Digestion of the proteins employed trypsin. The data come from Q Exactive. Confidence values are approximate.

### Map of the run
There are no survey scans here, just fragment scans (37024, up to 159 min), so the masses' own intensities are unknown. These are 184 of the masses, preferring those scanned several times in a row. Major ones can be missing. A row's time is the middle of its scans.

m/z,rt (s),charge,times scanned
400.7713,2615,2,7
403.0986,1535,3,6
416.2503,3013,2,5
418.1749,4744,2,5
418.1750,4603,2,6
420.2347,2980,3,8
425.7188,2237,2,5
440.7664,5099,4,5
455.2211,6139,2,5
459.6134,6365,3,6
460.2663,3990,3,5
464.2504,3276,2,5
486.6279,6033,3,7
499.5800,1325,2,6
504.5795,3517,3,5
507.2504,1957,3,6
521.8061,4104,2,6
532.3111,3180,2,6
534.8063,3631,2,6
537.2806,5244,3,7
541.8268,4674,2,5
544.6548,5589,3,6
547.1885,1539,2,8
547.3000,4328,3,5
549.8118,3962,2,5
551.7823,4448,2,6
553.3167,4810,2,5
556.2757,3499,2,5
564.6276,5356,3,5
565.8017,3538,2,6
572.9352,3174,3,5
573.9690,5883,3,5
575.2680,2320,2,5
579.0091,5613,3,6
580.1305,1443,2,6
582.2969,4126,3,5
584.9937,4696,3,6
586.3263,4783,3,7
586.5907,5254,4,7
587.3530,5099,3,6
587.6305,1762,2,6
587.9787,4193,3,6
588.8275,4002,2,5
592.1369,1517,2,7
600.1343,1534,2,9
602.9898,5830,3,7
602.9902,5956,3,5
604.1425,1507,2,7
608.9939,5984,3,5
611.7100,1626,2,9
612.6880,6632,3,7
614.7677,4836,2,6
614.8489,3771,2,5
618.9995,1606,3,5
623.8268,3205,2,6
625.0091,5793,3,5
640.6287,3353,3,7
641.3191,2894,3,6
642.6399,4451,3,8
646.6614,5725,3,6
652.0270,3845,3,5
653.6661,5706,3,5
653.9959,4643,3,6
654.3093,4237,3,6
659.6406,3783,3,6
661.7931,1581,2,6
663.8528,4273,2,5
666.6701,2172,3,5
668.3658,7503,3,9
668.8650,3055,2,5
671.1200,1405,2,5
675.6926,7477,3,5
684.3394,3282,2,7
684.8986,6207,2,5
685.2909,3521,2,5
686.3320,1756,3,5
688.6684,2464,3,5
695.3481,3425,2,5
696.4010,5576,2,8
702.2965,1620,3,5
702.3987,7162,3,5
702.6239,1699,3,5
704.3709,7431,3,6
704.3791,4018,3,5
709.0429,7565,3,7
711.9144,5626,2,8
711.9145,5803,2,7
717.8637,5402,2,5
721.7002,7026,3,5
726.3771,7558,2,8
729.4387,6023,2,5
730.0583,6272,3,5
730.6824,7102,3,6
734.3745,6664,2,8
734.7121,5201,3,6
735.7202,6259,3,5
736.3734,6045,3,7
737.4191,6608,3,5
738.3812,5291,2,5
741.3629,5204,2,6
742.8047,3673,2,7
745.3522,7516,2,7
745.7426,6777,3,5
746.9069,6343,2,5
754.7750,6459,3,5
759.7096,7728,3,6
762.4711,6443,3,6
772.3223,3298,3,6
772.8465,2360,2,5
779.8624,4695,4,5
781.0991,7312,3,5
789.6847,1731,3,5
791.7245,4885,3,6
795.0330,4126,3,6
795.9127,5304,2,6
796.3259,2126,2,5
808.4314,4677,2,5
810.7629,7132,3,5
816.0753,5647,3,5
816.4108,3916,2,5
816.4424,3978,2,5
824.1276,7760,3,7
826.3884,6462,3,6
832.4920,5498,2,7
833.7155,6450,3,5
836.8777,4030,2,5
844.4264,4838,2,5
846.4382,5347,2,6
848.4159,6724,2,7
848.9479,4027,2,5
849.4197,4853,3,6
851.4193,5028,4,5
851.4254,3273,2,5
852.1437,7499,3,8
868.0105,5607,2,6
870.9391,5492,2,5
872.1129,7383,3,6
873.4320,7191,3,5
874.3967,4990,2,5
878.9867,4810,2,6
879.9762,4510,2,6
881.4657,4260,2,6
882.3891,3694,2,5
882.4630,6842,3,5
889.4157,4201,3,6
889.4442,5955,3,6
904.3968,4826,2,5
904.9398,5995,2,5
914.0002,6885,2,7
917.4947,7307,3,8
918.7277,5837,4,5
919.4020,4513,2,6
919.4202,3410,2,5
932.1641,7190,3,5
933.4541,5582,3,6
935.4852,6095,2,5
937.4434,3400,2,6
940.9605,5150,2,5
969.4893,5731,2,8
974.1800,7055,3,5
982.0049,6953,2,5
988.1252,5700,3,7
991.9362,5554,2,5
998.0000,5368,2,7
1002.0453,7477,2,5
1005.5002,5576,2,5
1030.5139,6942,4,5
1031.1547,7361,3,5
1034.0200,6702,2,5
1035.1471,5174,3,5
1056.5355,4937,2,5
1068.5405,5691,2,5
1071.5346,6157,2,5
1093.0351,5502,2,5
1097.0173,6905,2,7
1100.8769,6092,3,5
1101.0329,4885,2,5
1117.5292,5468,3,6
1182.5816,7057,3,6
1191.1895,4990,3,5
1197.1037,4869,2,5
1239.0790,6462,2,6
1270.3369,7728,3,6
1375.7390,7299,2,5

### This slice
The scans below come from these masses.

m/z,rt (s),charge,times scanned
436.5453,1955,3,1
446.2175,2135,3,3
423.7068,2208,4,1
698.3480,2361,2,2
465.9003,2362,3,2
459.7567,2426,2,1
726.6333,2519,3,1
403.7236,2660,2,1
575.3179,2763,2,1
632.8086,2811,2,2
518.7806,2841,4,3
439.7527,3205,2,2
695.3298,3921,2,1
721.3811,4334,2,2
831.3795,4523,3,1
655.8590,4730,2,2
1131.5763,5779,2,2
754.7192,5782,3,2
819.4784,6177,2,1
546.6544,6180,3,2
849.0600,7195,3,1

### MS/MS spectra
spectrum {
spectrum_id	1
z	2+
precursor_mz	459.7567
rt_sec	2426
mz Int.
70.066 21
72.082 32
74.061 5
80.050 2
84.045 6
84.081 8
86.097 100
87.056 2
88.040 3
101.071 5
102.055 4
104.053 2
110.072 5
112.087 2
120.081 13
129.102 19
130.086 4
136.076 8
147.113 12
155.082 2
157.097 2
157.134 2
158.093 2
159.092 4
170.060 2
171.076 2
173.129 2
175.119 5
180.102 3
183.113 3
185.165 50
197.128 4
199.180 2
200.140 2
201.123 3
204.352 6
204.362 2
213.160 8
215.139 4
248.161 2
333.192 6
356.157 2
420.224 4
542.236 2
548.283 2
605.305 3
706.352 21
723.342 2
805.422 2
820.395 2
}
Ion assignments:
mz,ion
72.082,imm(V)
74.061,imm(T)
84.045,imm(Q-NH3)
84.081,imm(K-NH3)
86.097,imm(L/I)
101.071,imm(Q)
129.102,y1-H2O+
130.086,y1-NH3+
147.113,y1+
159.092,imm(W)
173.129,int VT-CO
183.113,int VT-H2O
185.165,a2+
201.123,int VT
213.160,b2+
333.192,y2+
420.224,y3+
548.283,y4+
605.305,y5+
706.352,y6+
805.422,y7+
What it could be:
#1 LVTGQSWK [confident]

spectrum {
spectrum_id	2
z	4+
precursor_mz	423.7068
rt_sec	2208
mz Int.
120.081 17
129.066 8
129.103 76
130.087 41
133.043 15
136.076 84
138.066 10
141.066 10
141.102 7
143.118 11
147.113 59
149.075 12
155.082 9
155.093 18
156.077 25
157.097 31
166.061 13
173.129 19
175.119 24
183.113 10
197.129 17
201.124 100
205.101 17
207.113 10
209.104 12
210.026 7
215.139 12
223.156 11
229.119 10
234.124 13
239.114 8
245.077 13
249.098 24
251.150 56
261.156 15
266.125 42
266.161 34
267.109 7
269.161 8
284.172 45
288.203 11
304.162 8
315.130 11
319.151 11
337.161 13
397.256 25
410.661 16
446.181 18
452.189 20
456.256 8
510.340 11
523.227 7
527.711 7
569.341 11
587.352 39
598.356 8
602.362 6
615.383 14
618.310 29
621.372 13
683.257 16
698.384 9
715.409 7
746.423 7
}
Ion assignments:
mz,ion
129.103,y1-H2O+
130.087,y1-NH3+
133.043,imm(C(cam))
136.076,imm(Y)
147.113,y1+
249.098,b2-NH3+
266.125,b2+
266.161,y2-H2O+
284.172,y2+
315.130,int QAD
319.151,b3-H2O+
337.161,b3+
397.256,y3+
410.661,b7++
446.181,b8++
452.189,b4+
510.340,y4+
523.227,b5+
527.711,b9++
621.372,y5-NH3+
683.257,b6+
What it could be:
#1 HQADAC[+57.0215]HAYQILHK [confident]

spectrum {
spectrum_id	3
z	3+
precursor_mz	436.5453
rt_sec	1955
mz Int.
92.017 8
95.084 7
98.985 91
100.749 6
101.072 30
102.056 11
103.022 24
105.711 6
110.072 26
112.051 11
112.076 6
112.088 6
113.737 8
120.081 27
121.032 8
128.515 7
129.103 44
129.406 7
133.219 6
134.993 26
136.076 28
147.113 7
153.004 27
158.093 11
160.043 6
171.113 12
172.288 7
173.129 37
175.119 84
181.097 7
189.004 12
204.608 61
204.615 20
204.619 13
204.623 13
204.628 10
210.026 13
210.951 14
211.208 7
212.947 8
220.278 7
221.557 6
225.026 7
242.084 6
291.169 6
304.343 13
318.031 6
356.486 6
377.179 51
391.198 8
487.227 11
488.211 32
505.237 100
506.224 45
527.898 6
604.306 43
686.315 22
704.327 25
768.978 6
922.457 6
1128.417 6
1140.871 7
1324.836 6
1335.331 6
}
Ion assignments:
mz,ion
101.072,imm(Q)
112.088,imm(R-NH3)
120.081,imm(F)
158.093,y1-NH3+
175.119,y1+
377.179,y3+
391.198,b3+
487.227,y4-H2O+
488.211,b4-H2O+
505.237,y4+
506.224,b4+
604.306,y5+
686.315,b6-H2O+
704.327,b6+
What it could be:
#1 KFDDPTVQSDR [confident]

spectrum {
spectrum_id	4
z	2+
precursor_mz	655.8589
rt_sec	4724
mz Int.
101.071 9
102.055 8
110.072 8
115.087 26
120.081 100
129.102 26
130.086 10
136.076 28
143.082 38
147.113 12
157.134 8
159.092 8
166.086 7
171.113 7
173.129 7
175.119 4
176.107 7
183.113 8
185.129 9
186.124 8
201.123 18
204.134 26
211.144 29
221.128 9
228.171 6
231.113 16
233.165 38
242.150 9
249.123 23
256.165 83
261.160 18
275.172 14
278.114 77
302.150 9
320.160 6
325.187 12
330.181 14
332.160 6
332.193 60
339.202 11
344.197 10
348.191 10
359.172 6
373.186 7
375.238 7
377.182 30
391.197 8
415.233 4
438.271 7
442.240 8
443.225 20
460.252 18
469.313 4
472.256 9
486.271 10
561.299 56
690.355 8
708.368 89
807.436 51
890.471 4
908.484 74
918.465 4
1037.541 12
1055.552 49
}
Ion assignments:
mz,ion
101.071,imm(Q)
115.087,a2+
120.081,imm(F)
129.102,y1-H2O+
130.086,y1-NH3+
143.082,b2+
147.113,y1+
157.134,int AI-CO
173.129,int TV-CO
183.113,int TV-H2O
185.129,int AI
186.124,y2-H2O+
201.123,int TV
204.134,y2+
221.128,int FT-CO
228.171,a3+
231.113,int FT-H2O
233.165,int IF-CO
249.123,int FT
256.165,b3+
261.160,int IF
275.172,y3+
330.181,int FTV-H2O
332.193,y4+
348.191,int FTV
359.172,int FTQ-H2O
377.182,int FTQ
443.225,y5-NH3+
460.252,y5+
486.271,b5-H2O+
561.299,y6+
690.355,y7-H2O+
708.368,y7+
807.436,y8+
890.471,y9-H2O+
908.484,y9+
1037.541,y10-H2O+
1055.552,y10+
What it could be:
#1 AAIFTVFTQGAGK [confident]

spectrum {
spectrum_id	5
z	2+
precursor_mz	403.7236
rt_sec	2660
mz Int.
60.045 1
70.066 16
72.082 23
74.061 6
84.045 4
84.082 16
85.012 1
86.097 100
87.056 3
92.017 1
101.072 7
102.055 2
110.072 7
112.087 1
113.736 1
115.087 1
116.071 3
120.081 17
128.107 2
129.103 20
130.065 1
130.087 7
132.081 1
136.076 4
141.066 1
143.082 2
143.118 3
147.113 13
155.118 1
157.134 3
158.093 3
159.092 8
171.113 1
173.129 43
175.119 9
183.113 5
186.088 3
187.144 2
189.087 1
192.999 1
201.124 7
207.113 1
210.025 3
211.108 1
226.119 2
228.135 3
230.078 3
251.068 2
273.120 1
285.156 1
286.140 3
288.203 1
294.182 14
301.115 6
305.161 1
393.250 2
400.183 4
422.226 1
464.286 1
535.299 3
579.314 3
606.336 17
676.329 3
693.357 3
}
Ion assignments:
mz,ion
72.082,imm(V)
84.082,imm(K-NH3)
86.097,imm(L/I)
87.056,imm(N)
120.081,imm(F)
129.103,y1-H2O+
130.087,y1-NH3+
143.118,int AV-CO
147.113,y1+
171.113,int AV
211.108,b2-NH3+
228.135,b2+
230.078,int ND
286.140,int DAV
294.182,y2+
301.115,int NDA
393.250,y3+
400.183,int NDAV
464.286,y4+
579.314,y5+
676.329,y6-NH3+
693.357,y6+
What it could be:
#1 LNDAVFK [fairly confident]

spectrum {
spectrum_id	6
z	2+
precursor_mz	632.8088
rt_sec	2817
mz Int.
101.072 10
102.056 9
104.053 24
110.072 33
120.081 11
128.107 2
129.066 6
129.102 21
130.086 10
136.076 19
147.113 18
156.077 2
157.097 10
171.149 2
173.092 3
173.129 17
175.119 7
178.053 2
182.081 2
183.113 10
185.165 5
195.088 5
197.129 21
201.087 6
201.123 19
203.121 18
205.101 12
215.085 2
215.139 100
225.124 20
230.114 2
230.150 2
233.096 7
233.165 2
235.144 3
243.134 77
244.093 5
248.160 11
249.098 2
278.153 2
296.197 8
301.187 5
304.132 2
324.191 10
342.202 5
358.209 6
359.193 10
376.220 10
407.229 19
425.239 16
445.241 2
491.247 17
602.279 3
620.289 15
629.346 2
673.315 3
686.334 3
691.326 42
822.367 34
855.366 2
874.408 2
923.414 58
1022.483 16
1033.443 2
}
Ion assignments:
mz,ion
101.072,imm(Q)
102.056,a1+
104.053,imm(M)
129.102,y1-H2O+
130.086,y1-NH3+
147.113,y1+
173.092,int AE-CO
173.129,int VT-CO
183.113,int VT-H2O
201.087,int AE
201.123,int VT
205.101,int TM-CO
215.085,int TM-H2O
215.139,a2+
225.124,b2-H2O+
230.114,int QT
230.150,y2-H2O+
233.096,int TM
243.134,b2+
244.093,int DQ
248.160,y2+
304.132,int TMA
324.191,b3-H2O+
342.202,b3+
358.209,y3-H2O+
359.193,y3-NH3+
376.220,y3+
425.239,b4-H2O+
491.247,y4+
602.279,y5-H2O+
620.289,y5+
673.315,y6-H2O+
691.326,y6+
822.367,y7+
923.414,y8+
1022.483,y9+
What it could be:
#1 ELVTMAEDQTK [confident]

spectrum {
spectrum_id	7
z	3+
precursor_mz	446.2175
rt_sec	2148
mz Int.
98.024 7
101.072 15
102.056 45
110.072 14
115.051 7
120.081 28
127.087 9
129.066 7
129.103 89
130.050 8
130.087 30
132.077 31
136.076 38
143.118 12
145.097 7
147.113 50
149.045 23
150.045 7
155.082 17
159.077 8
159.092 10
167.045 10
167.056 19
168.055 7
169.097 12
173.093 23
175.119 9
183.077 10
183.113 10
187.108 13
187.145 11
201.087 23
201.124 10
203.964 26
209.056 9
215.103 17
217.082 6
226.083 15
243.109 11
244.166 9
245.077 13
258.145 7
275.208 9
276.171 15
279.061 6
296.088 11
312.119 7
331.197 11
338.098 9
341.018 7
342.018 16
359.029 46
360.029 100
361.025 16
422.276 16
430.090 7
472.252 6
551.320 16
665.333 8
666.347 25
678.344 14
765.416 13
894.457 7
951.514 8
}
Ion assignments:
mz,ion
101.072,imm(Q)
102.056,imm(E)
120.081,imm(F)
129.103,y1-H2O+
130.087,y1-NH3+
147.113,y1+
226.083,b2-NH3+
243.109,b2+
275.208,y2+
422.276,y3+
551.320,y4+
666.347,y5+
765.416,y6+
894.457,y7+
What it could be:
#1 NQEAEVDEFKK [confident]

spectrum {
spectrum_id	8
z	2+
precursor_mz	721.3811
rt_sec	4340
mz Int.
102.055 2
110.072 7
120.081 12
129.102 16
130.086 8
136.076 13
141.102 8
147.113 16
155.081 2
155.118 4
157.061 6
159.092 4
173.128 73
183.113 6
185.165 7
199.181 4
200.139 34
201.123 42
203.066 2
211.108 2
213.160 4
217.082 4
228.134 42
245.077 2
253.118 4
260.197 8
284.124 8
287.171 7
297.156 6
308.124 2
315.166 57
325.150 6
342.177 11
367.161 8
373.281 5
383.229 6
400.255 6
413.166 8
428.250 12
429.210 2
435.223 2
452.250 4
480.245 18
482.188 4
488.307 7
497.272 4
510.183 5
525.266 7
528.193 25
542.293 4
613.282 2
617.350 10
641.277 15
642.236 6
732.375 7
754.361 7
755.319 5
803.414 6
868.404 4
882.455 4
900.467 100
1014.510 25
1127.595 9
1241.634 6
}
Ion assignments:
mz,ion
102.055,imm(E)
129.102,y1-H2O+
130.086,y1-NH3+
147.113,y1+
173.128,a2+
183.113,b2-H2O+
200.139,int LN-CO
201.123,b2+
217.082,int DE-CO
228.134,int LN
245.077,int DE
260.197,y2+
284.124,int PAD
287.171,a3+
297.156,b3-H2O+
315.166,b3+
342.177,int NLN
373.281,y3+
400.255,a4+
413.166,int PADE
428.250,b4+
488.307,y4+
525.266,b5-NH3+
528.193,int PADED
542.293,b5+
617.350,y5+
641.277,int PADEDI
732.375,y6+
803.414,y7+
882.455,y8-H2O+
900.467,y8+
1014.510,y9+
1127.595,y10+
1241.634,y11+
What it could be:
#1 SLNLNPADEDILK [confident]

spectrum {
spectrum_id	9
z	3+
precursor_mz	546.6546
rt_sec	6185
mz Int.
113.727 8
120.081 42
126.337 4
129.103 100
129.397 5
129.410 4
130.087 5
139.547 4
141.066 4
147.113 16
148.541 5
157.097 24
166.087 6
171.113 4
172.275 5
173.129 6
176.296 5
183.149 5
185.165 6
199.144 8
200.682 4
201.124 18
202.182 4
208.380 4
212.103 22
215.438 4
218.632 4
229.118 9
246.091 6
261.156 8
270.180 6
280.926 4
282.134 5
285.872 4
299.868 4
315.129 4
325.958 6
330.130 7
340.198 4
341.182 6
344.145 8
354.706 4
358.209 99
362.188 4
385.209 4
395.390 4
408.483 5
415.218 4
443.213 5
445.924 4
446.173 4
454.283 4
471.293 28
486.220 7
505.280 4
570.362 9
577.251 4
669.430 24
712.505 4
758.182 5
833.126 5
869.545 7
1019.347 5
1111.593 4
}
Ion assignments:
mz,ion
129.103,a2+
130.087,y1-NH3+
147.113,y1+
157.097,b2+
171.113,int VA
173.129,int SI-CO
199.144,int VV
201.124,int SI
212.103,int PN
229.118,int ID
261.156,y2+
270.180,b3+
330.130,int DDV
340.198,y3-H2O+
341.182,y3-NH3+
344.145,int IDD
358.209,y3+
385.209,b4+
443.213,int VIDD
471.293,y4+
570.362,y5+
669.430,y6+
869.545,y8+
What it could be:
#1 GVIDDVVASIVVLPNK [confident]

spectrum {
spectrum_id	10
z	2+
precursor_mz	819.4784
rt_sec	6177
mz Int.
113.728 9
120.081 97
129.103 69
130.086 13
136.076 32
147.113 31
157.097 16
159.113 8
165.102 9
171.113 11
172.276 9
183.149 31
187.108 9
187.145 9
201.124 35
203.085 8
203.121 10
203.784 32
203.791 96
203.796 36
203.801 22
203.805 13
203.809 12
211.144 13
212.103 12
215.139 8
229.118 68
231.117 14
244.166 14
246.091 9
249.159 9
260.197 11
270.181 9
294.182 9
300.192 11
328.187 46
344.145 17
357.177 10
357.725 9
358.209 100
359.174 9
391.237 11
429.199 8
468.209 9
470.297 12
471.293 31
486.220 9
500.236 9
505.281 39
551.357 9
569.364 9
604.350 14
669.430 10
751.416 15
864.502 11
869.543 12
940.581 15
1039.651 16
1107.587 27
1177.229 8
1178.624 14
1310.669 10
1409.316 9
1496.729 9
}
The same neutral mass as scan 9, in a different charge state and at about the same time. The peaks in common include that scan's b2+, b3+, y1+, y3+, y4+, y6+ and y8+.
Ion assignments:
mz,ion
129.103,a2+
130.086,y1-NH3+
147.113,y1+
157.097,b2+
270.181,b3+
300.192,int SIV
344.145,int IDD
358.209,y3+
429.199,int DDVV
471.293,y4+
500.236,b5+
669.430,y6+
869.543,y8+
940.581,y9+
1039.651,y10+
What it could be:
#1 GVIDDVVASIVVLPNK [confident]
Apparently also in the isolation window: LDVMANELFVNMLK (2+, m/z 818.93): b2+ 229.118, y2+ 260.197, b3+ 328.187, y3+ 391.237, y4+ 505.281, y5+ 604.350, y6+ 751.416, y7+ 864.502, y9+ 1107.587, y10+ 1178.624

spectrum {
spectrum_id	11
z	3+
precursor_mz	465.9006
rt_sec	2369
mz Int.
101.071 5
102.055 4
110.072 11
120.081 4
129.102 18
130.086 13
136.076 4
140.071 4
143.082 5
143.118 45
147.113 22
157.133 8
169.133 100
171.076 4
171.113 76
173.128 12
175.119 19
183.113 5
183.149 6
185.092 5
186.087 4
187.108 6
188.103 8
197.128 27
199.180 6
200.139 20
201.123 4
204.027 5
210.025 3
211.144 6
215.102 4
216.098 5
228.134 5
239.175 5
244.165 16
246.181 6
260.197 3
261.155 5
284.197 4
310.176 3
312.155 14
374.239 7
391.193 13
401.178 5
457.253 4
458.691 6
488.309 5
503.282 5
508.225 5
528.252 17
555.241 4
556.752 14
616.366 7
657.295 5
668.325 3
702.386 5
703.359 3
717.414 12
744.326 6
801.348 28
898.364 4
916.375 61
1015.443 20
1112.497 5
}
Ion assignments:
mz,ion
102.055,imm(E)
110.072,imm(H)
143.118,a2+
169.133,int PV-CO
171.113,b2+
175.119,y1+
183.149,int LP-CO
187.108,int VD-CO
197.128,int PV
211.144,int LP
215.102,int VD
284.197,b3+
312.155,int PVD
391.193,y3+
401.178,y7++
458.691,y8++
508.225,y9++
528.252,y4+
556.752,y10++
657.295,y5+
744.326,y6+
801.348,y7+
898.364,y8-H2O+
916.375,y8+
1015.443,y9+
1112.497,y10+
What it could be:
#1 VALPVDGSEHSER [confident]

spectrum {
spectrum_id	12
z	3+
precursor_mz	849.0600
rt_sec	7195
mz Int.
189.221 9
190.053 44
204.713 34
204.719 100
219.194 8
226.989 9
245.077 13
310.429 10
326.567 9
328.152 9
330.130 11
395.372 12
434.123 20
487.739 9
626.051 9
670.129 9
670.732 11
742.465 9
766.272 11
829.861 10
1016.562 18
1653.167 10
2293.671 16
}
Ion assignments:
mz,ion
190.053,b1+
330.130,int AEE
434.123,b3+
766.272,b6+
1016.562,y9+
What it could be:
#1 [+42.0106]-M[+15.9949]DEFQGAEETSFVVDEVSNIIK [tentative]

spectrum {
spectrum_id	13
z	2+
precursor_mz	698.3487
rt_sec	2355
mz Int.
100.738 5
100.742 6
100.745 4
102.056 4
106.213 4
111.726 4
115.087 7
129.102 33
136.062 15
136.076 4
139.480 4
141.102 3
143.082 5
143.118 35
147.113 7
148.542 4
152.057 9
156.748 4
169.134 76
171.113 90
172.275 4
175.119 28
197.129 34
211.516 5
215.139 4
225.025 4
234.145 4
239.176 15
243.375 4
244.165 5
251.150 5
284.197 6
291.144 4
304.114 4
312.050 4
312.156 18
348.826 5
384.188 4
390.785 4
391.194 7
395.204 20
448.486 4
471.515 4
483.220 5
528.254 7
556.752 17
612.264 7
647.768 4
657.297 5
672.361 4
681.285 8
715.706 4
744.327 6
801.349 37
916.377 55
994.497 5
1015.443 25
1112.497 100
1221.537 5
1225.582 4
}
Same neutral mass as scan 11, at another charge and at about the same time. The peaks in common include that scan's y4+, y5+, y6+, y7+, y8+, y9+, y10+ and y10++.
Ion assignments:
mz,ion
102.056,imm(E)
143.118,a2+
169.134,int PV-CO
171.113,b2+
175.119,y1+
197.129,int PV
284.197,b3+
312.156,int PVD
391.194,y3+
528.254,y4+
556.752,y10++
657.297,y5+
744.327,y6+
801.349,y7+
916.377,y8+
1015.443,y9+
1112.497,y10+
1225.582,y11+
What it could be:
#1 VALPVDGSEHSER [confident]

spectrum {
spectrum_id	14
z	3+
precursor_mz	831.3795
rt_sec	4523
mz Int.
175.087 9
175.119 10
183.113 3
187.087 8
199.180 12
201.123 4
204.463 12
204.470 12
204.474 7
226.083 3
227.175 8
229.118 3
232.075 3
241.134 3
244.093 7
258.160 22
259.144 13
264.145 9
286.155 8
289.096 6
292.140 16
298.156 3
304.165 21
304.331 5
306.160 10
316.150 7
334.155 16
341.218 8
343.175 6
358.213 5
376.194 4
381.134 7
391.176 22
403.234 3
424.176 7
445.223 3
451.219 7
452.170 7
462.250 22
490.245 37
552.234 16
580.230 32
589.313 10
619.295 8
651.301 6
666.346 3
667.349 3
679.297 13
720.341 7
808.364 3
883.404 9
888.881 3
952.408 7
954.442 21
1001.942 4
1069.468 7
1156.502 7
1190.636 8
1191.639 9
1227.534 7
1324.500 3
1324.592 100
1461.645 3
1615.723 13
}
Ion assignments:
mz,ion
175.119,y1+
232.075,int AC[+57.0215]
286.155,b3-H2O+
289.096,int GAC[+57.0215]
292.140,int PGH
304.165,b3+
306.160,int FW-CO
334.155,int FW
343.175,int WVG
376.194,y3+
391.176,int GFW
452.170,int C[+57.0215]PGH
462.250,a4+
490.245,b4+
589.313,b5+
619.295,y5+
720.341,y6+
808.364,y15++
883.404,y7+
952.408,y18++
954.442,y8+
1001.942,y19++
1069.468,y9+
1156.502,y10+
1227.534,y11+
1324.592,y12+
1461.645,y13+
1615.723,y15+
What it could be:
#1 VGFWVGAC[+57.0215]PGHPASDAYTGWNSR [confident]

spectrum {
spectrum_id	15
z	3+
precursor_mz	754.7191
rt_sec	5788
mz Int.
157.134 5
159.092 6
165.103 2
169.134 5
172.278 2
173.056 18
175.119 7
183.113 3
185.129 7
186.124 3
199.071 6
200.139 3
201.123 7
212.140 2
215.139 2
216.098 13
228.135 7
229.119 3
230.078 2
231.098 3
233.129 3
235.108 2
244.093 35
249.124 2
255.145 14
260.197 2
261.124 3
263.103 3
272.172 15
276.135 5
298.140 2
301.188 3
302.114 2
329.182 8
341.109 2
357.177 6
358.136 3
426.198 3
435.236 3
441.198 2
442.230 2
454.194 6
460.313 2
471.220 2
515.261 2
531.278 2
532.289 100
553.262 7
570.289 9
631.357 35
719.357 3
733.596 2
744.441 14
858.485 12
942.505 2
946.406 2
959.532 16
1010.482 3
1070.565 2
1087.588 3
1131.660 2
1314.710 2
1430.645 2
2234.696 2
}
Ion assignments:
mz,ion
157.134,int AL-CO
173.056,b2+
175.119,y1+
185.129,int AL
200.139,int LN-CO
201.123,int DI-CO
215.139,int IT
216.098,a3+
228.135,int LN
229.119,int DI
231.098,int TE
233.129,int PY-CO
244.093,b3+
255.145,y2-NH3+
261.124,int PY
272.172,y2+
276.135,int FQ
329.182,a4+
357.177,b4+
435.236,y3+
442.230,int LNVD
454.194,b5-NH3+
471.220,b5+
515.261,y4-NH3+
532.289,y4+
553.262,b6-NH3+
570.289,b6+
631.357,y5+
744.441,y6+
858.485,y7+
942.505,y8-NH3+
959.532,y8+
1010.482,b10-H2O+
1070.565,y9-NH3+
1087.588,y9+
What it could be:
#1 DGALNVDITEFQTNLVPYPR [tentative]
#2 DGALNVDLTEFQTNLVPYPR [tentative]

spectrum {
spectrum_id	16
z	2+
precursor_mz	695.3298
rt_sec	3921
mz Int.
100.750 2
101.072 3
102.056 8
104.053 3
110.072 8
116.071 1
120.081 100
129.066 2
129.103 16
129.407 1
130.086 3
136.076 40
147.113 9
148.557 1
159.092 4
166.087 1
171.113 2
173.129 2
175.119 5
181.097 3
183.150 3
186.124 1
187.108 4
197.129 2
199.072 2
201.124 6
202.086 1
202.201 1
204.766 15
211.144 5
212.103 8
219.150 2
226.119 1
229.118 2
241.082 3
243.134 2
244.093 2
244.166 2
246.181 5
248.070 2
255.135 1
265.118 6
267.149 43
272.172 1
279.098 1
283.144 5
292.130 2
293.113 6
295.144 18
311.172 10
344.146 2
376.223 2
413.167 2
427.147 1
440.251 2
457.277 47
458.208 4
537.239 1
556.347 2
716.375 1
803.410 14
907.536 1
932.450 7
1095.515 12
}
Ion assignments:
mz,ion
102.056,imm(E)
120.081,imm(F)
129.103,y1-H2O+
130.086,y1-NH3+
136.076,imm(Y)
147.113,y1+
197.129,int VP
212.103,int PN
246.181,y2+
248.070,int SC[+57.0215]
265.118,int YE-CO
267.149,a2+
293.113,int YE
295.144,b2+
311.172,int VPN
440.251,y4-NH3+
457.277,y4+
458.208,b3+
556.347,y5+
716.375,y6+
803.410,y7+
932.450,y8+
1095.515,y9+
What it could be:
#1 FFYESC[+57.0215]VPNVK [confident]

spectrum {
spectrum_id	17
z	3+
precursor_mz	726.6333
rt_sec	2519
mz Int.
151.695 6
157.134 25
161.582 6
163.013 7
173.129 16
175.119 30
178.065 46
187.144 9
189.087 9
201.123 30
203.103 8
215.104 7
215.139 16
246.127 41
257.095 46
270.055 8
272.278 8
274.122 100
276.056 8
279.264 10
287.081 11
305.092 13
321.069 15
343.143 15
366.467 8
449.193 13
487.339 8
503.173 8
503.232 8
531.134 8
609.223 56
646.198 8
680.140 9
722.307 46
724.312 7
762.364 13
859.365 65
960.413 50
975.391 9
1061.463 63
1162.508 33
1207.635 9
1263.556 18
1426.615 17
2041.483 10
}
Ion assignments:
mz,ion
175.119,y1+
203.103,int TT
246.127,a2+
274.122,b2+
287.081,int C[+57.0215]GS-H2O
305.092,int C[+57.0215]GS
321.069,int C[+57.0215]C[+57.0215]
449.193,y4+
609.223,y5+
722.307,y6+
859.365,y7+
960.413,y8+
1061.463,y9+
1162.508,y10+
1263.556,y11+
1426.615,y12+
What it could be:
#1 LC[+57.0215]C[+57.0215]GSSSYTTTTHLC[+57.0215]C[+57.0215]GGR [confident]

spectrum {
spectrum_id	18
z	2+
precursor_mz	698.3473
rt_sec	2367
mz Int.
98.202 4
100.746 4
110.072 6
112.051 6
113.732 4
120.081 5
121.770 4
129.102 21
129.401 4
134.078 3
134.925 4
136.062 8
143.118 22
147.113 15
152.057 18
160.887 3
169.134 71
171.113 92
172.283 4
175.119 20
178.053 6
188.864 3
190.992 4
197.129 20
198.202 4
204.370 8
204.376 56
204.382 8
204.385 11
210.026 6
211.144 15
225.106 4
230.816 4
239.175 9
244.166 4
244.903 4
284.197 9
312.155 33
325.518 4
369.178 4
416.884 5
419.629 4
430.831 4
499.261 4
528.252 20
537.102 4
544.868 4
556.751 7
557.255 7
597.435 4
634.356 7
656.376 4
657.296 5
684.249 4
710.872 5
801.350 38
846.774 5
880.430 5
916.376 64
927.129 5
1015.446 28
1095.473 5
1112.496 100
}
Same neutral mass as scan 11, at another charge and at about the same time. Recurring here: scan 11's y1+, y4+, y5+, y7+, y8+, y9+, y10+ and y10++.
Ion assignments:
mz,ion
110.072,imm(H)
143.118,a2+
169.134,int PV-CO
171.113,b2+
175.119,y1+
197.129,int PV
211.144,int LP
284.197,b3+
312.155,int PVD
369.178,int PVDG
528.252,y4+
556.751,y10++
557.255,y10++ isotope
634.356,b7-H2O+
657.296,y5+
801.350,y7+
916.376,y8+
1015.446,y9+
1095.473,y10-NH3+
1112.496,y10+
What it could be:
#1 VALPVDGSEHSER [confident]

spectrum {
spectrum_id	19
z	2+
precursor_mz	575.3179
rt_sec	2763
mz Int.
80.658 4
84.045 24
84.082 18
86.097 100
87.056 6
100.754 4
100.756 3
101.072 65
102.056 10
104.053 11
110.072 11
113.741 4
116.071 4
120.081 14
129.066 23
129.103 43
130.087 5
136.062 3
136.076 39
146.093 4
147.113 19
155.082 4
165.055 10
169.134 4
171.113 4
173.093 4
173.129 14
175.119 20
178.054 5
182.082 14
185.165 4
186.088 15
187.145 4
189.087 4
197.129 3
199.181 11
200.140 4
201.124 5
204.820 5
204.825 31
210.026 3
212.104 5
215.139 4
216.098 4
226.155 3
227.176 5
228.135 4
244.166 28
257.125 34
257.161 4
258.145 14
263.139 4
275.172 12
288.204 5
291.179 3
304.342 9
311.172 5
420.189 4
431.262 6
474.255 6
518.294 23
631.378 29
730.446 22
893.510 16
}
Ion assignments:
mz,ion
84.045,imm(Q-NH3)
84.082,imm(K-NH3)
86.097,imm(L/I)
101.072,a2+
129.066,b2+
129.103,y1-H2O+
130.087,y1-NH3+
136.076,imm(Y)
147.113,y1+
173.129,int LS-CO
186.088,int GQ
200.140,int VQ-CO
201.124,int LS
228.135,int VQ
257.125,b3+
257.161,y2-H2O+
258.145,y2-NH3+
263.139,int YV
275.172,y2+
420.189,b4+
431.262,y4+
518.294,y5+
631.378,y6+
730.446,y7+
893.510,y8+
What it could be:
#1 AGQYVLSGVQK [confident]

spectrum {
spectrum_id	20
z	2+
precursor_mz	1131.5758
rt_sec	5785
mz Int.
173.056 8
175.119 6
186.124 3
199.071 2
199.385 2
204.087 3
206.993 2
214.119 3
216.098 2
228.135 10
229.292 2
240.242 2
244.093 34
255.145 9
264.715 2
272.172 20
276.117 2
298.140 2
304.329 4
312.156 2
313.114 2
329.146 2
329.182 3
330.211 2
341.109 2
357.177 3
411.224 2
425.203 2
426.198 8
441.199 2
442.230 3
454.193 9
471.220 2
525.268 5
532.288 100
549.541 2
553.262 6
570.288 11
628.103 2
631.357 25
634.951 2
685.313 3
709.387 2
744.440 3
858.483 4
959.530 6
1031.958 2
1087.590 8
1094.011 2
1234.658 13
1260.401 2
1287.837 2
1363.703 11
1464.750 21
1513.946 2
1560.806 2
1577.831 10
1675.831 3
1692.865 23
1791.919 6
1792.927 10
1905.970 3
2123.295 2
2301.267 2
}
Ion assignments:
mz,ion
173.056,b2+
175.119,y1+
186.124,int NV-CO
214.119,int NV
216.098,a3+
228.135,int LN
244.093,b3+
255.145,y2-NH3+
272.172,y2+
329.146,int NVD
329.182,a4+
357.177,b4+
442.230,int LNVD
454.193,b5-NH3+
471.220,b5+
532.288,y4+
553.262,b6-NH3+
570.288,b6+
631.357,y5+
685.313,b7+
744.440,y6+
858.483,y7+
959.530,y8+
1087.590,y9+
1234.658,y10+
1363.703,y11+
1464.750,y12+
1560.806,y13-NH3+
1577.831,y13+
1675.831,y14-NH3+
1692.865,y14+
1791.919,y15+
1792.927,y15+ isotope
1905.970,y16+
What it could be:
#1 DGALNVDITEFQTNLVPYPR [tentative]
#2 DGALNVDLTEFQTNLVPYPR [tentative]

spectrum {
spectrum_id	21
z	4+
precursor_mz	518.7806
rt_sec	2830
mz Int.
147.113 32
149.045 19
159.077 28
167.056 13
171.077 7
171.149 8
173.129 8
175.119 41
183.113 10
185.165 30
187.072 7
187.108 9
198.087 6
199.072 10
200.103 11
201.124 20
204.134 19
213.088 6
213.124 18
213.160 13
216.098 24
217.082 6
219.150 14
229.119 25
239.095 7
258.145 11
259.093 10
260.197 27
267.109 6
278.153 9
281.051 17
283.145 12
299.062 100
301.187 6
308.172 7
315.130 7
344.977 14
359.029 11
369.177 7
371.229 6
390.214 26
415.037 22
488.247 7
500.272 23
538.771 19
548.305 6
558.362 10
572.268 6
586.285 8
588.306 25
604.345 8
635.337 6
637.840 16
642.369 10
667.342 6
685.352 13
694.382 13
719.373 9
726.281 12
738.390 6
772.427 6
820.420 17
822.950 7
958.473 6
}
Ion assignments:
mz,ion
175.119,y1+
201.124,a2+
229.119,b2+
258.145,int TGV
315.130,int DAQ
371.229,int TGVL
488.247,y8++
538.771,y9++
548.305,y4-NH3+
586.285,b6+
588.306,y10++
635.337,y5-NH3+
637.840,y11++
667.342,b7-H2O+
685.352,b7+
694.382,y12++
772.427,y14++
822.950,y15++
What it could be:
#1 IDAQTGVLVVTGEHSPHRR [confident]

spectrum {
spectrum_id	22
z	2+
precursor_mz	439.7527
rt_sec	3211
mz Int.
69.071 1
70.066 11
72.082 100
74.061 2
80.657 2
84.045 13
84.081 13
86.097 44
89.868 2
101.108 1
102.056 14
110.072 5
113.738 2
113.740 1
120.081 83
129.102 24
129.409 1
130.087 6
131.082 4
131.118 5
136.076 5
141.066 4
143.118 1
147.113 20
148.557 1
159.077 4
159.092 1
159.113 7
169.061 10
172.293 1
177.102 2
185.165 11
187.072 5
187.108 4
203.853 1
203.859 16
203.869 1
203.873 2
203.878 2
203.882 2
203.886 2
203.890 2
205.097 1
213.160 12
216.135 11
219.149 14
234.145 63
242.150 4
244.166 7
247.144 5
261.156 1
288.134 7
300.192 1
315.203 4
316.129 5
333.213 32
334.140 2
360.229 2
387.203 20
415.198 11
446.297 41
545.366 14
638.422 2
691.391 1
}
Ion assignments:
mz,ion
72.082,imm(V)
84.045,imm(E-H2O)
84.081,imm(K-NH3)
86.097,imm(L/I)
101.108,imm(K)
102.056,a1+
120.081,imm(F)
129.102,y1-H2O+
130.087,y1-NH3+
147.113,y1+
159.077,a2+
159.113,int VS-CO
169.061,b2-H2O+
177.102,int GF-CO
185.165,int VI-CO
187.072,b2+
187.108,int VS
205.097,int GF
213.160,int VI
216.135,y2-H2O+
219.149,int FV-CO
234.145,y2+
247.144,int FV
300.192,int IVS
315.203,y3-H2O+
316.129,b3-H2O+
333.213,y3+
334.140,b3+
360.229,int FVI
415.198,b4-H2O+
446.297,y4+
545.366,y5+
What it could be:
#1 EGFVIVSK [confident]

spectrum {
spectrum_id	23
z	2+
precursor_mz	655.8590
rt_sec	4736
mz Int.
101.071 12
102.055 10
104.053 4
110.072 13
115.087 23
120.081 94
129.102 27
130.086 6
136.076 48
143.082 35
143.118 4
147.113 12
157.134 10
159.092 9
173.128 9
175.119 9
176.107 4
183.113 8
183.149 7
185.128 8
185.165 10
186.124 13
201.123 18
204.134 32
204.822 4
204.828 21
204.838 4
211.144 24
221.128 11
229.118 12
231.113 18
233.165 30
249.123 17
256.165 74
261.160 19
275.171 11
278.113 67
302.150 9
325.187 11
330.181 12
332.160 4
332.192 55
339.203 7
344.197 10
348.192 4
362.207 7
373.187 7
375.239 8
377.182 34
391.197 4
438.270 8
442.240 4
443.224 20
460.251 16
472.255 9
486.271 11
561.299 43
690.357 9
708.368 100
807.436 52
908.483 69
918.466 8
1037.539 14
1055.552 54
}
Same precursor as scan 4 and at about the same time. The peaks in common include scan 4's y3+, y4+, y5+, y6+, y7+, y8+, y9+ and y10+.
Ion assignments:
mz,ion
101.071,imm(Q)
115.087,a2+
120.081,imm(F)
129.102,y1-H2O+
130.086,y1-NH3+
143.082,b2+
147.113,y1+
157.134,int AI-CO
173.128,int TV-CO
183.113,int TV-H2O
185.128,int AI
186.124,y2-H2O+
201.123,int TV
204.134,y2+
221.128,int FT-CO
231.113,int FT-H2O
233.165,int IF-CO
249.123,int FT
256.165,b3+
261.160,int IF
275.171,y3+
330.181,int FTV-H2O
332.192,y4+
344.197,int IFT-H2O
348.192,int FTV
362.207,int IFT
377.182,int FTQ
443.224,y5-NH3+
460.251,y5+
486.271,b5-H2O+
561.299,y6+
690.357,y7-H2O+
708.368,y7+
807.436,y8+
908.483,y9+
1037.539,y10-H2O+
1055.552,y10+
What it could be:
#1 AAIFTVFTQGAGK [confident]

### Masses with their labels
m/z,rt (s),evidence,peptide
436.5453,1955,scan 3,KFDDPTVQSDR
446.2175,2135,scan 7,NQEAEVDEFKK
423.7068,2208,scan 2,HQADAC[+57.0215]HAYQILHK
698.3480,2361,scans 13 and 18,VALPVDGSEHSER
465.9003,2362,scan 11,VALPVDGSEHSER
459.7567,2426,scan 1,LVTGQSWK
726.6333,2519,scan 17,LC[+57.0215]C[+57.0215]GSSSYTTTTHLC[+57.0215]C[+57.0215]GGR
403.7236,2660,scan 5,LNDAVFK
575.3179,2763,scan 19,AGQYVLSGVQK
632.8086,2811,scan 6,ELVTMAEDQTK
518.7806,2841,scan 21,IDAQTGVLVVTGEHSPHRR
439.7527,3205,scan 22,EGFVIVSK
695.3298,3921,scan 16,FFYESC[+57.0215]VPNVK
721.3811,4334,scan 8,SLNLNPADEDILK
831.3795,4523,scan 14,VGFWVGAC[+57.0215]PGHPASDAYTGWNSR
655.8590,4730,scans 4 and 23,AAIFTVFTQGAGK
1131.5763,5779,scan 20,DGALNVDITEFQTNLVPYPR (I or L uncertain)
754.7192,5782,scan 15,DGALNVDITEFQTNLVPYPR (I or L uncertain)
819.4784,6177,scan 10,GVIDDVVASIVVLPNK
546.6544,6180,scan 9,GVIDDVVASIVVLPNK
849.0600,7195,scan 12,[+42.0106]-M[+15.9949]DEFQGAEETSFVVDEVSNIIK (uncertain)